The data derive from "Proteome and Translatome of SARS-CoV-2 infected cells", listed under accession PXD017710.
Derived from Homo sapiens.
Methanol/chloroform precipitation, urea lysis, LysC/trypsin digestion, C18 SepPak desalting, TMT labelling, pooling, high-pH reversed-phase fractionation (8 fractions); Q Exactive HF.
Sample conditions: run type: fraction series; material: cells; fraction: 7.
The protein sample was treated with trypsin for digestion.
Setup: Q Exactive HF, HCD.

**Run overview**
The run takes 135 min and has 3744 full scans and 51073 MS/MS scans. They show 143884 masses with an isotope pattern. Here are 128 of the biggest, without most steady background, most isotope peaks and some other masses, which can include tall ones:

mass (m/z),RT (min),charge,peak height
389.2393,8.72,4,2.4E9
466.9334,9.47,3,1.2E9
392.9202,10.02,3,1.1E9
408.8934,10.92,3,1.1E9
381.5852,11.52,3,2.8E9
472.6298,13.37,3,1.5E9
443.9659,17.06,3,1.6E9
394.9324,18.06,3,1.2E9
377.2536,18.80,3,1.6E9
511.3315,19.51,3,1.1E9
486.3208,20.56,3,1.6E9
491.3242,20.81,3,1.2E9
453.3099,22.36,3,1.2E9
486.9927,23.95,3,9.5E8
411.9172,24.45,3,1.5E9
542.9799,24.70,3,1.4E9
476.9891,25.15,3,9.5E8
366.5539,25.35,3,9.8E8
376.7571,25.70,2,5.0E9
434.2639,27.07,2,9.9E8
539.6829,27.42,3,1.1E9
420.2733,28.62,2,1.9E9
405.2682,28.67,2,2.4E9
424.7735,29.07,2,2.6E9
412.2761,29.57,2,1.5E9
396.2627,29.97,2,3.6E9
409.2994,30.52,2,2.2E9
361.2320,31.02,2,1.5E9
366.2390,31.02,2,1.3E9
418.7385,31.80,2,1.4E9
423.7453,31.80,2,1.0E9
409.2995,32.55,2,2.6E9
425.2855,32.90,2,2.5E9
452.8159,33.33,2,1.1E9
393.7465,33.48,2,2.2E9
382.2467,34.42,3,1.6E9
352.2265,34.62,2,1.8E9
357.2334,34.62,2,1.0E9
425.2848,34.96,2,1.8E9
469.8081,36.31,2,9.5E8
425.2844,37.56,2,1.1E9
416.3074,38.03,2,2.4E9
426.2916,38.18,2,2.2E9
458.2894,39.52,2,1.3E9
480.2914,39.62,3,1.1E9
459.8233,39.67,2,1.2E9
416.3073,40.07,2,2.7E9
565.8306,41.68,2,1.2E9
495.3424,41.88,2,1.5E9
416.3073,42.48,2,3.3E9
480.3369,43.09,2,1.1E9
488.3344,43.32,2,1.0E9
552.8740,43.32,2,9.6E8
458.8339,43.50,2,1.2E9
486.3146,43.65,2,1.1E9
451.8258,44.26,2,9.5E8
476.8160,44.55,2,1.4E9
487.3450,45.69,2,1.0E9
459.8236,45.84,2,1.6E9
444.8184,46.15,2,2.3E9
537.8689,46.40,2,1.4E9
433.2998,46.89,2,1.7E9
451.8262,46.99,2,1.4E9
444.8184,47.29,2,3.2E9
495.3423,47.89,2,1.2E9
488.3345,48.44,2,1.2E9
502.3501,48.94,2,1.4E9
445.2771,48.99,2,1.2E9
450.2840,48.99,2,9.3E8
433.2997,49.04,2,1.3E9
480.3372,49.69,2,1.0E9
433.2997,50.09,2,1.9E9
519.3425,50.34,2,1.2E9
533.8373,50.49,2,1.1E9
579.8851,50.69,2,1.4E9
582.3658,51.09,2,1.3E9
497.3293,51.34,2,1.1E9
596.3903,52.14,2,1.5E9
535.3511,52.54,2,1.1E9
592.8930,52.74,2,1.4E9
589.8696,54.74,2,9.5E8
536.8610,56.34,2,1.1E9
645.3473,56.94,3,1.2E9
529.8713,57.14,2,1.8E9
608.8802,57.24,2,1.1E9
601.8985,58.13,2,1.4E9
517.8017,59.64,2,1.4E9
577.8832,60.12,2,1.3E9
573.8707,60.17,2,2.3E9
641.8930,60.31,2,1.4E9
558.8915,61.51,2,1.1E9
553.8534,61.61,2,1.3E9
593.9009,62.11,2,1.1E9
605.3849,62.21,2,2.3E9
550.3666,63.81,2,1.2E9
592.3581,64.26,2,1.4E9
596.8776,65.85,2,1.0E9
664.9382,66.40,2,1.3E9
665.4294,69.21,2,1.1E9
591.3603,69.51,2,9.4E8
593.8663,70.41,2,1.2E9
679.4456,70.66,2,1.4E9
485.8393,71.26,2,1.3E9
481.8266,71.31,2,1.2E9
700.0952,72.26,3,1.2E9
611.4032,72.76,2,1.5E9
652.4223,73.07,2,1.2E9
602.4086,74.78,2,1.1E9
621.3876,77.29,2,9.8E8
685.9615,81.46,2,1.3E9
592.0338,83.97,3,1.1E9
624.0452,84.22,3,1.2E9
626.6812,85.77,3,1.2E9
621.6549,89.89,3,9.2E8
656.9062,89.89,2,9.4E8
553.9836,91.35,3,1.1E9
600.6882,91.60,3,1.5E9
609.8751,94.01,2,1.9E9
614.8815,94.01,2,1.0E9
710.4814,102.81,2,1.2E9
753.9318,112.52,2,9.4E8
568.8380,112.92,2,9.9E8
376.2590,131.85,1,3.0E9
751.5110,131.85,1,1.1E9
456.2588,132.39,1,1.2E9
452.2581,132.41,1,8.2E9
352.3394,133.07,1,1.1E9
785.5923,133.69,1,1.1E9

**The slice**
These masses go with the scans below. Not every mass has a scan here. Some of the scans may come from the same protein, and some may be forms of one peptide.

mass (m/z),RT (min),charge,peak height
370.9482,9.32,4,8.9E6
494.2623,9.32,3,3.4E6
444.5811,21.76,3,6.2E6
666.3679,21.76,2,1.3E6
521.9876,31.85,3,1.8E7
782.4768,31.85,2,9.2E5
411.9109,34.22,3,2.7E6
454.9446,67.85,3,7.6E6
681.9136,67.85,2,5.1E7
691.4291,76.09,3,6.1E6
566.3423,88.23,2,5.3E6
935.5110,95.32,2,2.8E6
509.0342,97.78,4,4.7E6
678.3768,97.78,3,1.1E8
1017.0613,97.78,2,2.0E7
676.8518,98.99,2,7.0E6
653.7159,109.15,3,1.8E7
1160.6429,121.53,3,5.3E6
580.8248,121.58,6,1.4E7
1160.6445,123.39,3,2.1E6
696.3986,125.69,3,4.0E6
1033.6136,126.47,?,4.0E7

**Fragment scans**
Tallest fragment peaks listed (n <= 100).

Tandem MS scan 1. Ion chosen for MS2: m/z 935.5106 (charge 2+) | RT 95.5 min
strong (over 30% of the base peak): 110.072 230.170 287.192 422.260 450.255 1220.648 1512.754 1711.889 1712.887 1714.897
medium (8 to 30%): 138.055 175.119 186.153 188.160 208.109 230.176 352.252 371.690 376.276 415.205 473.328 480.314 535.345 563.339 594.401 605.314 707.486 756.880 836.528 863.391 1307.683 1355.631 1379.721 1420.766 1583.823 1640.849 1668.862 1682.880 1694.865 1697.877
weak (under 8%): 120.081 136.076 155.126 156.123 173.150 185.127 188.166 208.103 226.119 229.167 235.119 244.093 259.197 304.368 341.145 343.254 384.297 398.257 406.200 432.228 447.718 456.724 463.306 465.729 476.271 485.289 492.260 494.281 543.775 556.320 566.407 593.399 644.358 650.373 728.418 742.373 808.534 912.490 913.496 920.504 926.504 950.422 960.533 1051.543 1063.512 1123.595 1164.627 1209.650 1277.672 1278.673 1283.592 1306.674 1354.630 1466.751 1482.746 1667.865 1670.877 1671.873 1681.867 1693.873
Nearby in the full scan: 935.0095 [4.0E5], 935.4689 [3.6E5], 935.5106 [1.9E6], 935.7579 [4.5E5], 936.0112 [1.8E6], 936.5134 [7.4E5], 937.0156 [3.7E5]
Annotated peaks: nothing assigned
Rank 1: none found

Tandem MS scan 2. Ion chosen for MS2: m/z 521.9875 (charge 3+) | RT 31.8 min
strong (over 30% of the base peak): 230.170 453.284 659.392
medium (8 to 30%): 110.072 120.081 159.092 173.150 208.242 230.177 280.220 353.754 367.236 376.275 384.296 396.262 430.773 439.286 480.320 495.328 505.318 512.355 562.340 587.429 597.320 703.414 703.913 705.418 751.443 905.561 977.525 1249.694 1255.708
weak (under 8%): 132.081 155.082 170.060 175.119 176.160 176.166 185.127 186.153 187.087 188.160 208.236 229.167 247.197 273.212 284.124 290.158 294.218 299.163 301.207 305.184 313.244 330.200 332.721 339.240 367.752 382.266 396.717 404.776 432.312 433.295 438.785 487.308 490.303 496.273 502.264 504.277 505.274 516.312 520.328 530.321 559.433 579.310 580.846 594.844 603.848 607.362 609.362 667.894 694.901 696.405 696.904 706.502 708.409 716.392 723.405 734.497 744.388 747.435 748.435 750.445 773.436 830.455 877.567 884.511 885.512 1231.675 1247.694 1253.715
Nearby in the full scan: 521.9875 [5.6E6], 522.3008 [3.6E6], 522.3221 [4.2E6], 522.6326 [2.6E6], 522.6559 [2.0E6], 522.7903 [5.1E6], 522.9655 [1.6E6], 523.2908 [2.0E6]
Annotated peaks: 376.275 is y_1 +K[TMT6plex], 505.318 is y_2 +E, 562.340 is y_3 +G, 659.392 is y_4 +P, 330.200 is y_4^2, 773.436 is y_5 +N, 830.455 is y_6 +G, 977.525 is y_7 +F, 587.429 is b_1 +[TMT6plex]-K[TMT6plex], 294.218 is b_1^2, 734.497 is b_2 +F, 367.752 is b_2^2, 396.262 is b_3^2 +G, 905.561 is b_4 +N, 453.284 is b_4^2, 530.321 is b_6^2 +PG, 594.844 is b_7^2 +E, 487.308 is y_2-H2O, 559.433 is a_1, 706.502 is a_2, 877.567 is a_4, 516.312 is p-NH3^3, 284.124 is internal PGE, 120.081 is imm F, 230.170 is whole tag
Rank 1: [TMT6plex]-K[TMT6plex]FGNPGEK[TMT6plex]
Confidence in the match: confident, 99%
Protein: Probable ATP-dependent RNA helicase DDX5 (DDX5, P17844)

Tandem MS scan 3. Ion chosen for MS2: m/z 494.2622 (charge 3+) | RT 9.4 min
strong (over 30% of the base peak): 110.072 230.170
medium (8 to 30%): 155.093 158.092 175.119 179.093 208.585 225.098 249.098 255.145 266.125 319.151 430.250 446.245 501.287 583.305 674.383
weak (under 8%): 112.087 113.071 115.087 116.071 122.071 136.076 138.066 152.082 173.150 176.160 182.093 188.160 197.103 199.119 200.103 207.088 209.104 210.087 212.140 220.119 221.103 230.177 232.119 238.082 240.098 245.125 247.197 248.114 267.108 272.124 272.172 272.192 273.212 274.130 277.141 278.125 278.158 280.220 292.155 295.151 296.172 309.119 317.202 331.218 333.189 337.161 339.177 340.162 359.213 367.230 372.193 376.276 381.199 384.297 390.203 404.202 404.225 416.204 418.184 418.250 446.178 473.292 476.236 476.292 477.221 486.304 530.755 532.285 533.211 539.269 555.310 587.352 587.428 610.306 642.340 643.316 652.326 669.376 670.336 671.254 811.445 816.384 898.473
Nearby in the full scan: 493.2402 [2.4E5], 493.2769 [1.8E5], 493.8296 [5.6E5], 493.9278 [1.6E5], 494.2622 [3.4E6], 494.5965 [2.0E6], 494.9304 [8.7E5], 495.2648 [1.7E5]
Annotated peaks: 175.119 is y_1 +R, 272.172 is y_2 +P, 486.304 is y_4 +TL, 587.352 is y_5 +T, 674.383 is y_6 +S, 811.445 is y_7 +H, 898.473 is y_8 +S, 317.202 is b_1 +[TMT6plex]-S, 446.245 is b_2 +E, 583.305 is b_3 +H, 292.155 is b_3^2, 670.336 is b_4 +S, 404.202 is b_5^2 +H, 158.092 is y_1-NH3, 255.145 is y_2-NH3, 652.326 is b_4-H2O, 418.250 is a_2, 555.310 is a_3, 642.340 is a_4, 110.072 is imm H, 112.087 is imm R-NH3, 230.170 is whole tag
Rank 1: [TMT6plex]-SEHSHSTTLPR
Confidence in the match: confident, 99%
Protein: Integrin beta-4 (ITGB4, P16144)

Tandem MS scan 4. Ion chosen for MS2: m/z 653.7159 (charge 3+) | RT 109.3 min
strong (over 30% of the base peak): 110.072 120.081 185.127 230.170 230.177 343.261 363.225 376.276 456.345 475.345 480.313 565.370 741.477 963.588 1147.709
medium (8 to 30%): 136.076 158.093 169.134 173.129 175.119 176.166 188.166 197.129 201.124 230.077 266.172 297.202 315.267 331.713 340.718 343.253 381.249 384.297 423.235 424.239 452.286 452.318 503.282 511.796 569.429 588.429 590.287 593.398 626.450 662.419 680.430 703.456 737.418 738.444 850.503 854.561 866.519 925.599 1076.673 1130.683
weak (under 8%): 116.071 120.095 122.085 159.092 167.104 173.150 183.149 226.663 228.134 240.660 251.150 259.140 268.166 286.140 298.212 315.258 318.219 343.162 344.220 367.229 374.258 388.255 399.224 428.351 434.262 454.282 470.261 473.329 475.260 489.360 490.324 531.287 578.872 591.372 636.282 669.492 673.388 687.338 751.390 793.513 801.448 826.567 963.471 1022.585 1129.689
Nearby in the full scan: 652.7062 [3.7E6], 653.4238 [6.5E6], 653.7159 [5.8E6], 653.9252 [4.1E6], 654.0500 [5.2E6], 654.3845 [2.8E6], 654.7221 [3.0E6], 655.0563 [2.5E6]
Annotated peaks: 376.276 is y_1 +K[TMT6plex], 475.345 is y_2 +V, 588.429 is y_3 +L, 703.456 is y_4 +D, 866.519 is y_5 +Y, 343.253 is b_1 +[TMT6plex]-L, 480.313 is b_2 +H, 240.660 is b_2^2, 593.398 is b_3 +L, 297.202 is b_3^2, 680.430 is b_4 +S, 340.718 is b_4^2, 793.513 is b_5 +L, 454.282 is b_6^2 +N, 1022.585 is b_7 +D, 511.796 is b_7^2, 662.419 is b_4-H2O, 331.713 is b_4-H2O^2, 388.255 is b_5-H2O^2, 503.282 is b_7-NH3^2, 315.258 is a_1, 452.318 is a_2, 343.162 is internal LND, 110.072 is imm H, 136.076 is imm Y, 230.170 is whole tag
Rank 1: [TMT6plex]-LHLSLNDAYDLVK[TMT6plex]
Confidence in the match: confident, 99%
Protein: Dual specificity protein phosphatase 9 (DUSP9, Q99956)

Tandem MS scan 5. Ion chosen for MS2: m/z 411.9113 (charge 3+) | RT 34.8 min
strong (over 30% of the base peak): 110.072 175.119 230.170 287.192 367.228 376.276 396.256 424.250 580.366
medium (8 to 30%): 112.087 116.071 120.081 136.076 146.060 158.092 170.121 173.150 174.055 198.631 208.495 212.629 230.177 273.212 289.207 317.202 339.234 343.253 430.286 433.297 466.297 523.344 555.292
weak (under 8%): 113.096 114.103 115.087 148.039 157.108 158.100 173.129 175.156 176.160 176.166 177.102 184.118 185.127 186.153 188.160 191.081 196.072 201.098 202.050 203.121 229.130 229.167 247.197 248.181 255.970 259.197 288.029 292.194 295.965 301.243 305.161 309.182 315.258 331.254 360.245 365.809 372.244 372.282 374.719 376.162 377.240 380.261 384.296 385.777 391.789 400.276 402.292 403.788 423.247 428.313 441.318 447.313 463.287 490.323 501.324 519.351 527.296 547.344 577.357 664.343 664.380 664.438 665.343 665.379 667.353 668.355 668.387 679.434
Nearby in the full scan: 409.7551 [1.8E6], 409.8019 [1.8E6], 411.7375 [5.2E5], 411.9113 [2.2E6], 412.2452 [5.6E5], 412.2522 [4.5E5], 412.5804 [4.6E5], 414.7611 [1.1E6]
Annotated peaks: 376.276 is y_1 +K[TMT6plex], 523.344 is y_2 +F, 580.366 is y_3 +G, 679.434 is y_4 +V, 287.192 is b_1 +[TMT6plex]-G, 424.250 is b_2 +H, 212.629 is b_2^2, 555.292 is b_3 +M, 259.197 is a_1, 396.256 is a_2, 527.296 is a_3, 110.072 is imm H, 120.081 is imm F, 230.170 is whole tag
Rank 1: [TMT6plex]-GHMVGFK[TMT6plex]
Confidence in the match: confident, 98%
Protein: Integrin beta-4 (ITGB4, P16144)

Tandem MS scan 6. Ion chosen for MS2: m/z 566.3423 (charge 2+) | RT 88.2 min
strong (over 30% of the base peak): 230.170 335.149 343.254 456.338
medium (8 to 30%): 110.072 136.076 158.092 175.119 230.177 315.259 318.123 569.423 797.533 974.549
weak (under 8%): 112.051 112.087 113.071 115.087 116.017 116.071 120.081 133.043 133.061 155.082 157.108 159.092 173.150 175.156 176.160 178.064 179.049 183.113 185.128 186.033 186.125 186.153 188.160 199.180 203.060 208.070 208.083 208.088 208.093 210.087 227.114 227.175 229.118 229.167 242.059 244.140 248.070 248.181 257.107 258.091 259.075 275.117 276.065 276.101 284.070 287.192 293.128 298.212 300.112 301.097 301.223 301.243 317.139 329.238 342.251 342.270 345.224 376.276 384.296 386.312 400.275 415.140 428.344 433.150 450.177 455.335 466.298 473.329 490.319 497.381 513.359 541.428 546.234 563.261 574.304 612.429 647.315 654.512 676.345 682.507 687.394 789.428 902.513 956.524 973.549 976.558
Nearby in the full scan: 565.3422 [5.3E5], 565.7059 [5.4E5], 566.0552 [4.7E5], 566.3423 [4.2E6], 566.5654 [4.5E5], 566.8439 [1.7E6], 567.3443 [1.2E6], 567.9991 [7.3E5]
Annotated peaks: 175.119 is y_1 +R, 335.149 is y_2 +C[Carbamidomethyl], 450.177 is y_3 +D, 563.261 is y_4 +L, 676.345 is y_5 +L, 789.428 is y_6 +L, 343.254 is b_1 +[TMT6plex]-L, 456.338 is b_2 +L, 569.423 is b_3 +L, 682.507 is b_4 +L, 797.533 is b_5 +D, 157.108 is y_1-H2O, 158.092 is y_1-NH3, 317.139 is y_2-H2O, 318.123 is y_2-NH3, 433.150 is y_3-NH3, 546.234 is y_4-NH3, 315.259 is a_1, 428.344 is a_2, 541.428 is a_3, 654.512 is a_4, 199.180 is internal LL-CO, 227.175 is internal LL, 229.118 is internal LD, 248.070 is internal DC[Carbamidomethyl]-CO, 276.065 is internal DC[Carbamidomethyl], 112.087 is imm R-NH3, 133.043 is imm C(cam), 230.170 is whole tag
Rank 1: [TMT6plex]-LLLLDC[Carbamidomethyl]R
Confidence in the match: confident, 99%
Protein: Dual specificity protein phosphatase 9 (DUSP9, Q99956) (or a close relative)

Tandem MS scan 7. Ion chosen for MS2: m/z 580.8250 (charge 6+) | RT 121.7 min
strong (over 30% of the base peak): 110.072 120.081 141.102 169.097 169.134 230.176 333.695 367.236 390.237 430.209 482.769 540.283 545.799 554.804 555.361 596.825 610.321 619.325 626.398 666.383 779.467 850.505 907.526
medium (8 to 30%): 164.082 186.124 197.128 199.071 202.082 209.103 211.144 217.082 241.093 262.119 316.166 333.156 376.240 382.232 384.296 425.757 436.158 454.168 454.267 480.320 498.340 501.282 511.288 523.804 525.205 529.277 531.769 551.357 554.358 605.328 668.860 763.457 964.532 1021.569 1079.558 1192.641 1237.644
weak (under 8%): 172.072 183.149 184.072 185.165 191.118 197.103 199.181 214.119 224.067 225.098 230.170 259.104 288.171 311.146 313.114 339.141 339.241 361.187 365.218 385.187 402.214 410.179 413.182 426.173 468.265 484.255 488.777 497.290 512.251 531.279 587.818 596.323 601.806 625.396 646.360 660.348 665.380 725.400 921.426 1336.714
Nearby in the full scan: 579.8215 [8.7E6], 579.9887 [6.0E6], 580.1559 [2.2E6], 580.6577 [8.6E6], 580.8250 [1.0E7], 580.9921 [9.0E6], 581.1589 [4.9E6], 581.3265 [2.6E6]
Annotated peaks: 367.236 is b_1 +[TMT6plex]-H, 480.320 is b_2 +I, 551.357 is b_3 +A, 666.383 is b_4 +D, 333.695 is b_4^2, 779.467 is b_5 +L, 390.237 is b_5^2, 850.505 is b_6 +A, 425.757 is b_6^2, 907.526 is b_7 +G, 454.267 is b_7^2, 1021.569 is b_8 +N, 511.288 is b_8^2, 339.241 is a_1, 184.072 is internal GGS-H2O, 202.082 is internal GGS, 316.166 is internal PAF, 333.156 is internal AFN, 339.141 is internal GGSH, 361.187 is internal FNV, 365.218 is internal PVPA, 430.209 is internal PAFN, 529.277 is internal PAFNV, 110.072 is imm H, 120.081 is imm F, 230.170 is whole tag
Rank 1: [TMT6plex]-HIADLAGNPDLILPVPAFNVINGGSHAGNK[TMT6plex]
Confidence in the match: fairly confident, 90%
Protein: Beta-enolase (ENO3, P13929)

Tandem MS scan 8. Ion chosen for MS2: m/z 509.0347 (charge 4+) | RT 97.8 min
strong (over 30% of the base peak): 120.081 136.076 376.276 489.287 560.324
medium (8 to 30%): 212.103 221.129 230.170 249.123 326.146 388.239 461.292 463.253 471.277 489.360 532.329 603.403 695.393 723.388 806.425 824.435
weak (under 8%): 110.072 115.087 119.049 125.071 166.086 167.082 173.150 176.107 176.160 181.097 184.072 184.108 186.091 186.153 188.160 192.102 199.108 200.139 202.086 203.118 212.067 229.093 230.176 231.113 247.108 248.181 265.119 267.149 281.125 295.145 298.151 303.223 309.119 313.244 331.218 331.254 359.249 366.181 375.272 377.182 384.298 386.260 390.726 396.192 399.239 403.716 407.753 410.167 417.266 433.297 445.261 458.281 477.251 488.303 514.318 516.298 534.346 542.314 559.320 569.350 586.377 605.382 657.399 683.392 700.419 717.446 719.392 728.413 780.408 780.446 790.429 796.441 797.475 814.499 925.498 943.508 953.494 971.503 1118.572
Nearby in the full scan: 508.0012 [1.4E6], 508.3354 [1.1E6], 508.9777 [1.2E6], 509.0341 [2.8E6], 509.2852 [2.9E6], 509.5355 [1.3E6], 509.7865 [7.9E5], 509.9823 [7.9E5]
Annotated peaks: 376.276 is y_1 +K[TMT6plex], 489.360 is y_2 +I, 603.403 is y_3 +N, 717.446 is y_4 +N, 814.499 is y_5 +P, 407.753 is y_5^2, 458.281 is y_6^2 +T, 331.218 is b_1 +[TMT6plex]-T, 388.239 is b_2 +G, 489.287 is b_3 +T, 560.324 is b_4 +A, 723.388 is b_5 +Y, 824.435 is b_6 +T, 971.503 is b_7 +F, 1118.572 is b_8 +F, 359.249 is y_1-NH3, 586.377 is y_3-NH3, 700.419 is y_4-NH3, 797.475 is y_5-NH3, 399.239 is y_5-NH3^2, 471.277 is b_3-H2O, 542.314 is b_4-H2O, 806.425 is b_6-H2O, 953.494 is b_7-H2O, 303.223 is a_1, 461.292 is a_3, 532.329 is a_4, 695.393 is a_5, 796.441 is a_6, 943.508 is a_7, 181.097 is internal TP-H2O, 184.108 is internal PN-CO, 199.108 is internal TP, 212.103 is internal PN, 221.129 is internal TF-CO, 229.093 is internal NN, 231.113 is internal TF-H2O, 247.108 is internal YT-H2O, 249.123 is internal TF, 265.119 is internal YT, 267.149 is internal FF-CO, 295.145 is internal FF, 326.146 is internal PNN, 396.192 is internal TFF, 120.081 is imm F, 136.076 is imm Y, 230.170 is whole tag
Rank 1: [TMT6plex]-TGTAYTFFTPNNIK[TMT6plex]
Confidence in the match: confident, 99%
Protein: Probable ATP-dependent RNA helicase DDX5 (DDX5, P17844)

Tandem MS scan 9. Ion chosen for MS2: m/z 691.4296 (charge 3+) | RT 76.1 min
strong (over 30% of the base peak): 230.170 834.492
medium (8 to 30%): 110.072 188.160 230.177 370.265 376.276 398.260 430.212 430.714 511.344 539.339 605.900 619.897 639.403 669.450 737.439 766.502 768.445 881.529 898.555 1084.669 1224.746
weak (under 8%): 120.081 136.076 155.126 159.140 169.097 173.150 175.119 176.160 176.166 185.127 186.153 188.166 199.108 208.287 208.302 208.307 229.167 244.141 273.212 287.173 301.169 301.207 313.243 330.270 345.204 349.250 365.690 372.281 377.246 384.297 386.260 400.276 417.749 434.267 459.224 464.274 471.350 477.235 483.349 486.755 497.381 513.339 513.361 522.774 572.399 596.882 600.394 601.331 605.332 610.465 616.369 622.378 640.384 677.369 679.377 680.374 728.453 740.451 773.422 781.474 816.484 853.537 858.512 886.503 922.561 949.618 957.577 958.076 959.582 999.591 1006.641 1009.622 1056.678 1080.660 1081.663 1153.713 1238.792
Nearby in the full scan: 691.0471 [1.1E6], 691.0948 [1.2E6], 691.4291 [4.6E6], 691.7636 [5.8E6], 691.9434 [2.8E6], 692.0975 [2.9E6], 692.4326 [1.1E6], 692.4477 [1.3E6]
Annotated peaks: 376.276 is y_1 +K[TMT6plex], 539.339 is y_2 +Y, 640.384 is y_3 +T, 737.439 is y_4 +P, 834.492 is y_5 +P, 417.749 is y_5^2, 781.474 is y_9^2, 398.260 is b_2 +[TMT6plex]-PA, 511.344 is b_3 +I, 639.403 is b_4 +Q, 768.445 is b_5 +E, 881.529 is b_6 +L, 1238.792 is b_7 +K[TMT6plex], 619.897 is b_7^2, 816.484 is y_5-H2O, 622.378 is b_4-NH3, 370.265 is a_2, 483.349 is a_3, 740.451 is a_5, 853.537 is a_6, 459.224 is internal PPTY, 600.394 is internal ELK[TMT6plex], 728.453 is internal QELK[TMT6plex], 136.076 is imm Y, 230.170 is whole tag
Rank 1: [TMT6plex]-PAIQELK[TMT6plex]PPTYK[TMT6plex]
Confidence in the match: confident, 99%
Protein: Small ribosomal subunit protein mS22 (MRPS22, P82650)

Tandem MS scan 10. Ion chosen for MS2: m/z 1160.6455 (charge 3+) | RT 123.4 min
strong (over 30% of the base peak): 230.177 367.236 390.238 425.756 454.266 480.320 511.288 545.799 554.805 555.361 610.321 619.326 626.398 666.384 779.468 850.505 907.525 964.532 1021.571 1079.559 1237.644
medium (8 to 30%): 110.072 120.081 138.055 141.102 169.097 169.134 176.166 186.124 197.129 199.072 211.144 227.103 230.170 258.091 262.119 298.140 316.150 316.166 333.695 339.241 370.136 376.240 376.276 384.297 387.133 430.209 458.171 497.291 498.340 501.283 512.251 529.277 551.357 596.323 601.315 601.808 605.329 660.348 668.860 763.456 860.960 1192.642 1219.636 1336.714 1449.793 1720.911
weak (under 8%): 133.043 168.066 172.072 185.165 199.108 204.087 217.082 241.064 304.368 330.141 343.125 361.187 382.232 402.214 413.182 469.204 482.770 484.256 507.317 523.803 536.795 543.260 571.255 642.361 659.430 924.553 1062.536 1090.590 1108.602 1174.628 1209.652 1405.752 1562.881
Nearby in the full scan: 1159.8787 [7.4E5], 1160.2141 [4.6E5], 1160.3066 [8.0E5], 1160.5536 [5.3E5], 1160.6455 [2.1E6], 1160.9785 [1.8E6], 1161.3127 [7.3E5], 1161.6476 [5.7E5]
Same neutral mass as scan 7, in a different charge state, but 2 min later. Shared peaks include that scan's b_5, b_5^2, b_6, b_6^2, b_7, b_7^2, b_8 and b_8^2.
Annotated peaks: 376.276 is y_1 +K[TMT6plex], 367.236 is b_1 +[TMT6plex]-H, 480.320 is b_2 +I, 551.357 is b_3 +A, 666.384 is b_4 +D, 333.695 is b_4^2, 779.468 is b_5 +L, 390.238 is b_5^2, 850.505 is b_6 +A, 425.756 is b_6^2, 907.525 is b_7 +G, 454.266 is b_7^2, 1021.571 is b_8 +N, 511.288 is b_8^2, 339.241 is a_1, 316.166 is internal PAF, 361.187 is internal FNV, 430.209 is internal PAFN, 642.361 is internal PAFNVI, 110.072 is imm H, 120.081 is imm F, 230.170 is whole tag
Rank 1: [TMT6plex]-HIADLAGNPDLILPVPAFNVINGGSHAGNK[TMT6plex]
Confidence in the match: fairly confident, 90%
Protein: Beta-enolase (ENO3, P13929)

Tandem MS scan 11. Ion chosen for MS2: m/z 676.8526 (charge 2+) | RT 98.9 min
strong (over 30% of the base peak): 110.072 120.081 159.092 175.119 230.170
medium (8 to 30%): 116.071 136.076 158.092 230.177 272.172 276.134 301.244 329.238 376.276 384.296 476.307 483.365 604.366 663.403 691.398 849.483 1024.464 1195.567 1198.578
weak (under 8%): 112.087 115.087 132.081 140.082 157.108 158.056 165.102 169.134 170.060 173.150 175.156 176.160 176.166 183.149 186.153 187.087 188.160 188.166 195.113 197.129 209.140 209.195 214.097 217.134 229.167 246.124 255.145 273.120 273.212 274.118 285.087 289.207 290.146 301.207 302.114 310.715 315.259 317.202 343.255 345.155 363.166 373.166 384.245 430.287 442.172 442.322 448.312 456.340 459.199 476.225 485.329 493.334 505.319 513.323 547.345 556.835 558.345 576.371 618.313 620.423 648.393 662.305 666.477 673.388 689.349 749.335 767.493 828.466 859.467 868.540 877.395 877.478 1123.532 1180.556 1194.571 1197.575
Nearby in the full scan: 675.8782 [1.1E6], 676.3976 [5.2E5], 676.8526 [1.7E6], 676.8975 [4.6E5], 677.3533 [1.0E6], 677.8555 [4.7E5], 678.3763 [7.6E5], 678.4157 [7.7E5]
Annotated peaks: 175.119 is y_1 +R, 290.146 is y_2 +D, 476.225 is y_3 +W, 662.305 is y_4 +W, 749.335 is y_5 +S, 877.395 is y_6 +Q, 1024.464 is y_7 +F, 329.238 is b_1 +[TMT6plex]-V, 476.307 is b_2 +F, 604.366 is b_3 +Q, 691.398 is b_4 +S, 877.478 is b_5 +W, 157.108 is y_1-H2O, 158.092 is y_1-NH3, 273.120 is y_2-NH3, 459.199 is y_3-NH3, 673.388 is b_4-H2O, 859.467 is b_5-H2O, 301.244 is a_1, 448.312 is a_2, 576.371 is a_3, 663.403 is a_4, 849.483 is a_5, 345.155 is internal FQS-H2O, 363.166 is internal FQS, 112.087 is imm R-NH3, 120.081 is imm F, 159.092 is imm W, 230.170 is whole tag
Rank 1: [TMT6plex]-VFQSWWDR
Confidence in the match: confident, 99%
Protein: Bcl2-associated agonist of cell death (BAD, Q92934)

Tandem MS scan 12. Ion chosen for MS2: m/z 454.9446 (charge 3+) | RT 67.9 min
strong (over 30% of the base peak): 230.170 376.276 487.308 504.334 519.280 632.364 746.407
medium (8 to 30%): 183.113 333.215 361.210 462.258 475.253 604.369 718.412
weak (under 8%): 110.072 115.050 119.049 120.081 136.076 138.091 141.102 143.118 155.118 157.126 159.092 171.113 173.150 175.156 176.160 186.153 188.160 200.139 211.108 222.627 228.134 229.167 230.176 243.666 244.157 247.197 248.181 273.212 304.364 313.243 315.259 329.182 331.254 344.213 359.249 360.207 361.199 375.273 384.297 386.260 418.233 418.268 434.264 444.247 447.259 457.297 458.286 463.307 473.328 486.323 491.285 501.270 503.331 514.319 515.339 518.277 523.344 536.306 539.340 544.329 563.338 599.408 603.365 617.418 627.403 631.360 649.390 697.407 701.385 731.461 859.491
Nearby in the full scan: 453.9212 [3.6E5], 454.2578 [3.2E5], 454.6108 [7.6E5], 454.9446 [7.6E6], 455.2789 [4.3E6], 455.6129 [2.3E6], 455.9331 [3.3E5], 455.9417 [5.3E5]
Annotated peaks: 376.276 is y_1 +K[TMT6plex], 504.334 is y_2 +Q, 617.418 is y_3 +L, 731.461 is y_4 +N, 361.210 is b_1 +[TMT6plex]-M, 462.258 is b_2 +T, 519.280 is b_3 +G, 632.364 is b_4 +L, 746.407 is b_5 +N, 859.491 is b_6 +L, 359.249 is y_1-NH3, 486.323 is y_2-H2O, 487.308 is y_2-NH3, 244.157 is y_2-NH3^2, 599.408 is y_3-H2O, 444.247 is b_2-H2O, 501.270 is b_3-H2O, 333.215 is a_1, 434.264 is a_2, 491.285 is a_3, 604.369 is a_4, 718.412 is a_5, 143.118 is internal GL-CO, 171.113 is internal GL, 200.139 is internal LN-CO, 228.134 is internal LN, 230.170 is whole tag
Rank 1: [TMT6plex]-MTGLNLQK[TMT6plex]
Confidence in the match: confident, 99%
Protein: Small ribosomal subunit protein mS22 (MRPS22, P82650)

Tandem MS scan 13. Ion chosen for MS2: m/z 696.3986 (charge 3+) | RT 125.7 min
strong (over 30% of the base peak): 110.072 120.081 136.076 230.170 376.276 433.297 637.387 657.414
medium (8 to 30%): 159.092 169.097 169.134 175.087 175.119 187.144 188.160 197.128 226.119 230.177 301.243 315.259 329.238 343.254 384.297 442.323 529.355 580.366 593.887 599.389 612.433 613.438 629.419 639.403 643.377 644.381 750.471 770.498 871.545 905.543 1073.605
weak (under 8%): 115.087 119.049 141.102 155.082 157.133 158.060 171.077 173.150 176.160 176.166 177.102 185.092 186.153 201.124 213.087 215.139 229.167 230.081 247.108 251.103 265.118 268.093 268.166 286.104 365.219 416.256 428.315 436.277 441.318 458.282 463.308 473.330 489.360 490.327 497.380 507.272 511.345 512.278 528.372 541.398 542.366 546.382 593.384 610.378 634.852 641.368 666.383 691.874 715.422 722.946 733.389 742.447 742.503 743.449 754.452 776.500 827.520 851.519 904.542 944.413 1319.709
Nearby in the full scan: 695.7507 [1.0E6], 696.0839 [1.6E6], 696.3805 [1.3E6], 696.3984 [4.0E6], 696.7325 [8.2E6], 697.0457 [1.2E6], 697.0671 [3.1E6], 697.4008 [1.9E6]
Annotated peaks: 376.276 is y_1 +K[TMT6plex], 433.297 is y_2 +G, 580.366 is y_3 +F, 637.387 is y_4 +G, 750.471 is y_5 +I, 851.519 is y_6 +T, 329.238 is b_1 +[TMT6plex]-V, 442.323 is b_2 +L, 529.355 is b_3 +S, 657.414 is b_4 +Q, 770.498 is b_5 +L, 871.545 is b_6 +T, 1073.605 is b_8 +SD, 511.345 is b_3-H2O, 639.403 is b_4-H2O, 1319.709 is b_10-H2O, 301.243 is a_1, 629.419 is a_4, 742.503 is a_5, 187.144 is internal LT-CO, 197.128 is internal LT-H2O, 201.124 is internal LS, 215.139 is internal LT, 247.108 is internal YT-H2O, 265.118 is internal YT, 120.081 is imm F, 136.076 is imm Y, 230.170 is whole tag
Rank 1: [TMT6plex]-VLSQLTSDYTIGFGK[TMT6plex]
Confidence in the match: confident, 99%
Protein: Integrin beta-4 (ITGB4, P16144)

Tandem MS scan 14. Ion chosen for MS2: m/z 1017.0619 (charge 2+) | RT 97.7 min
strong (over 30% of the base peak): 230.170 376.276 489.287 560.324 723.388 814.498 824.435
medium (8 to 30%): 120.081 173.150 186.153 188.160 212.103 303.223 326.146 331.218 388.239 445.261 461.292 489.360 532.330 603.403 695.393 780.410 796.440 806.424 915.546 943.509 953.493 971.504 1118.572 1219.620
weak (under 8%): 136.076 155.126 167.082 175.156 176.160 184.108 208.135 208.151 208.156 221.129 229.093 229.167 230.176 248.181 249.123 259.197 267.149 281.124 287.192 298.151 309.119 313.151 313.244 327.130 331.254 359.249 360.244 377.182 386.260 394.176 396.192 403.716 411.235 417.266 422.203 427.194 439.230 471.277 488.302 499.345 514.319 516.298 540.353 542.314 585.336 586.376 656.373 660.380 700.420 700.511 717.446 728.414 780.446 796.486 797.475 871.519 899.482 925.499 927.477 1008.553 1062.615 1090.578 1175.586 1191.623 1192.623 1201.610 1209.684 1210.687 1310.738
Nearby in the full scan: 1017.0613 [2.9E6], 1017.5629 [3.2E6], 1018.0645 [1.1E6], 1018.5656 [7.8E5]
The same neutral mass as scan 8, in a different charge state and at about the same time. Recurring here: that scan's b_6, b_7, b_8, y_1, y_2, y_3, y_4 and y_5.
Annotated peaks: 376.276 is y_1 +K[TMT6plex], 489.360 is y_2 +I, 603.403 is y_3 +N, 717.446 is y_4 +N, 814.498 is y_5 +P, 915.546 is y_6 +T, 1062.615 is y_7 +F, 1209.684 is y_8 +F, 1310.738 is y_9 +T, 331.218 is b_1 +[TMT6plex]-T, 388.239 is b_2 +G, 489.287 is b_3 +T, 560.324 is b_4 +A, 723.388 is b_5 +Y, 824.435 is b_6 +T, 971.504 is b_7 +F, 1118.572 is b_8 +F, 1219.620 is b_9 +T, 359.249 is y_1-NH3, 586.376 is y_3-NH3, 700.420 is y_4-NH3, 797.475 is y_5-NH3, 471.277 is b_3-H2O, 542.314 is b_4-H2O, 806.424 is b_6-H2O, 953.493 is b_7-H2O, 1201.610 is b_9-H2O, 303.223 is a_1, 360.244 is a_2, 461.292 is a_3, 532.330 is a_4, 695.393 is a_5, 796.440 is a_6, 943.509 is a_7, 1090.578 is a_8, 1191.623 is a_9, 1008.553 is p-NH3^2, 184.108 is internal PN-CO, 212.103 is internal PN, 221.129 is internal TF-CO, 229.093 is internal NN, 249.123 is internal TF, 313.151 is internal TPN, 326.146 is internal PNN, 396.192 is internal TFF, 427.194 is internal TPNN, 439.230 is internal PNNI, 120.081 is imm F, 136.076 is imm Y, 230.170 is whole tag, 1192.623 is a_9+i, 1210.687 is y_8+i
Rank 1: [TMT6plex]-TGTAYTFFTPNNIK[TMT6plex]
Confidence in the match: confident, 99%
Protein: Probable ATP-dependent RNA helicase DDX5 (DDX5, P17844)

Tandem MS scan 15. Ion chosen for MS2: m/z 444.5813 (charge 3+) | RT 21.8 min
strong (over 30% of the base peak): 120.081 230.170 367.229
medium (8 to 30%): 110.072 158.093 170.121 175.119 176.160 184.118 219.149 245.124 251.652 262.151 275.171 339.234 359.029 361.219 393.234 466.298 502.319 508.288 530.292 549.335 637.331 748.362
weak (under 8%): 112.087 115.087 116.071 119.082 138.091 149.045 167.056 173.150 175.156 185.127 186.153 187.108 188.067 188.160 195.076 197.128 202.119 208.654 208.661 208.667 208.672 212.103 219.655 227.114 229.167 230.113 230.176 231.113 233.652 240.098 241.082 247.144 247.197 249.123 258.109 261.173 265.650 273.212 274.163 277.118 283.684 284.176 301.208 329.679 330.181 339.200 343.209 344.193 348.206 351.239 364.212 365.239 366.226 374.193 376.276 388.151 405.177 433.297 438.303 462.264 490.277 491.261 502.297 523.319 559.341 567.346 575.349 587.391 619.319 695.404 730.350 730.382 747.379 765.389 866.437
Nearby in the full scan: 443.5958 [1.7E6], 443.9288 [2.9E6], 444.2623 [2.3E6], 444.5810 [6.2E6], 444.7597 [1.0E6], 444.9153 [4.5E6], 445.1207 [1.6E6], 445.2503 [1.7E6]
Annotated peaks: 175.119 is y_1 +R, 262.151 is y_2 +S, 361.219 is y_3 +V, 508.288 is y_4 +F, 637.331 is y_5 +E, 765.389 is y_6 +Q, 866.437 is y_7 +T, 367.229 is b_1 +[TMT6plex]-H, 184.118 is b_1^2, 466.298 is b_2 +V, 233.652 is b_2^2, 567.346 is b_3 +T, 284.176 is b_3^2, 695.404 is b_4 +Q, 348.206 is b_4^2, 158.093 is y_1-NH3, 245.124 is y_2-NH3, 343.209 is y_3-H2O, 344.193 is y_3-NH3, 490.277 is y_4-H2O, 491.261 is y_4-NH3, 619.319 is y_5-H2O, 747.379 is y_6-H2O, 748.362 is y_6-NH3, 374.193 is y_6-H2O^2, 549.335 is b_3-H2O, 275.171 is b_3-H2O^2, 339.200 is b_4-H2O^2, 339.234 is a_1, 438.303 is a_2, 187.108 is internal VS, 202.119 is internal TQ-CO, 212.103 is internal TQ-H2O, 219.149 is internal FV-CO, 230.113 is internal TQ, 240.098 is internal QE-H2O, 247.144 is internal FV, 249.123 is internal EF-CO, 258.109 is internal QE, 277.118 is internal EF, 405.177 is internal QEF, 110.072 is imm H, 112.087 is imm R-NH3, 120.081 is imm F, 230.170 is whole tag
Rank 1: [TMT6plex]-HVTQEFVSR
Confidence in the match: confident, 99%
Protein: Integrin beta-4 (ITGB4, P16144)

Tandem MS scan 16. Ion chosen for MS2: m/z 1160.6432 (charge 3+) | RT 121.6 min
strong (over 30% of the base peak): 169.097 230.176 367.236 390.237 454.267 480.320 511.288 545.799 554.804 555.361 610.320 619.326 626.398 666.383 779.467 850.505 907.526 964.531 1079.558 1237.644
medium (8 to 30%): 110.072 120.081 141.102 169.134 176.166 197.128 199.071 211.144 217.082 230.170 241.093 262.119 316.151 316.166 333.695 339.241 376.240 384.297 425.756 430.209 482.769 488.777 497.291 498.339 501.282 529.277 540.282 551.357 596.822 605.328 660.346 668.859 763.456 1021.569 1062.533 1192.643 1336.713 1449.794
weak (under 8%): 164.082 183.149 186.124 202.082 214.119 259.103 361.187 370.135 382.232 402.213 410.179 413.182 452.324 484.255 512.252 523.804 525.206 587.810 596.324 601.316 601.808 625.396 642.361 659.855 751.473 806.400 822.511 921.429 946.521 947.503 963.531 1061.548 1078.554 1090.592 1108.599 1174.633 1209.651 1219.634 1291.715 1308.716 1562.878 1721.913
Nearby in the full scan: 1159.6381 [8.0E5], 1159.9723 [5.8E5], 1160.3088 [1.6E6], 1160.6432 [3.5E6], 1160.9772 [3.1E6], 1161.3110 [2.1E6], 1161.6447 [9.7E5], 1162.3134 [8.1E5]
The same neutral mass as scan 7, at another charge and at about the same time. The peaks in common include that scan's b_5, b_5^2, b_6, b_6^2, b_7, b_7^2, b_8 and b_8^2.
Annotated peaks: 367.236 is b_1 +[TMT6plex]-H, 480.320 is b_2 +I, 551.357 is b_3 +A, 666.383 is b_4 +D, 333.695 is b_4^2, 779.467 is b_5 +L, 390.237 is b_5^2, 850.505 is b_6 +A, 425.756 is b_6^2, 907.526 is b_7 +G, 454.267 is b_7^2, 1021.569 is b_8 +N, 511.288 is b_8^2, 339.241 is a_1, 452.324 is a_2, 751.473 is a_5, 822.511 is a_6, 202.082 is internal GGS, 316.166 is internal PAF, 361.187 is internal FNV, 430.209 is internal PAFN, 529.277 is internal PAFNV, 110.072 is imm H, 120.081 is imm F, 230.170 is whole tag
Rank 1: [TMT6plex]-HIADLAGNPDLILPVPAFNVINGGSHAGNK[TMT6plex]
Confidence in the match: fairly confident, 90%
Protein: Beta-enolase (ENO3, P13929)

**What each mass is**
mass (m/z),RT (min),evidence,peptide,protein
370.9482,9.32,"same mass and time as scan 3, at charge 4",[TMT6plex]-SEHSHSTTLPR,ITGB4
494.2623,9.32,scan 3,[TMT6plex]-SEHSHSTTLPR,ITGB4
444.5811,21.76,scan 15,[TMT6plex]-HVTQEFVSR,ITGB4
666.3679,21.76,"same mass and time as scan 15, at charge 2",[TMT6plex]-HVTQEFVSR,ITGB4
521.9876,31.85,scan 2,[TMT6plex]-K[TMT6plex]FGNPGEK[TMT6plex],DDX5
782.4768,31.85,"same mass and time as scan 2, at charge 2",[TMT6plex]-K[TMT6plex]FGNPGEK[TMT6plex],DDX5
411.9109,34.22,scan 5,[TMT6plex]-GHMVGFK[TMT6plex],ITGB4
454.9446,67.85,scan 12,[TMT6plex]-MTGLNLQK[TMT6plex],MRPS22
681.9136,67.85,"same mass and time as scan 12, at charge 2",[TMT6plex]-MTGLNLQK[TMT6plex],MRPS22
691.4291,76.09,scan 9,[TMT6plex]-PAIQELK[TMT6plex]PPTYK[TMT6plex],MRPS22
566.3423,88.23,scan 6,[TMT6plex]-LLLLDC[Carbamidomethyl]R,DUSP9 (or a close relative)
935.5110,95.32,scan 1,unlabelled,-
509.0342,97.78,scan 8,[TMT6plex]-TGTAYTFFTPNNIK[TMT6plex],DDX5
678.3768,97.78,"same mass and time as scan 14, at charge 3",[TMT6plex]-TGTAYTFFTPNNIK[TMT6plex],DDX5
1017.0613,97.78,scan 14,[TMT6plex]-TGTAYTFFTPNNIK[TMT6plex],DDX5
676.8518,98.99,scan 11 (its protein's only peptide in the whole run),[TMT6plex]-VFQSWWDR,BAD (rests on one peptide)
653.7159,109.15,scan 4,[TMT6plex]-LHLSLNDAYDLVK[TMT6plex],DUSP9
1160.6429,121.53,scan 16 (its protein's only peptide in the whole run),[TMT6plex]-HIADLAGNPDLILPVPAFNVINGGSHAGNK[TMT6plex],ENO3 (rests on one peptide)
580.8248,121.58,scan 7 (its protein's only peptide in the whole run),[TMT6plex]-HIADLAGNPDLILPVPAFNVINGGSHAGNK[TMT6plex],ENO3 (rests on one peptide)
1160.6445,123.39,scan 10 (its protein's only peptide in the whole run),[TMT6plex]-HIADLAGNPDLILPVPAFNVINGGSHAGNK[TMT6plex],ENO3 (rests on one peptide)
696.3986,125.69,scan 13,[TMT6plex]-VLSQLTSDYTIGFGK[TMT6plex],ITGB4
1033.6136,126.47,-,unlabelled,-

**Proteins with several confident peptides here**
- Scans 2, 8 and 14: 2 peptides of Probable ATP-dependent RNA helicase DDX5 (DDX5, P17844). These scans cover residues 33-40 and 438-451 of its 614 residues.
- Scans 3, 5, 13 and 15: 4 peptides of Integrin beta-4 (ITGB4, P16144). These scans cover residues 159-173, 752-758, 1498-1508 and 1795-1803 of its 1822 residues.
- Scans 4 and 6: 2 peptides of Dual specificity protein phosphatase 9 (DUSP9, Q99956). These scans cover residues 22-28 and 309-321 of its 384 residues. 1 of the peptides could also come from a close relative.
- Scans 9 and 12: 2 peptides of Small ribosomal subunit protein mS22 (MRPS22, P82650). These scans cover residues 82-89 and 93-104 of its 360 residues.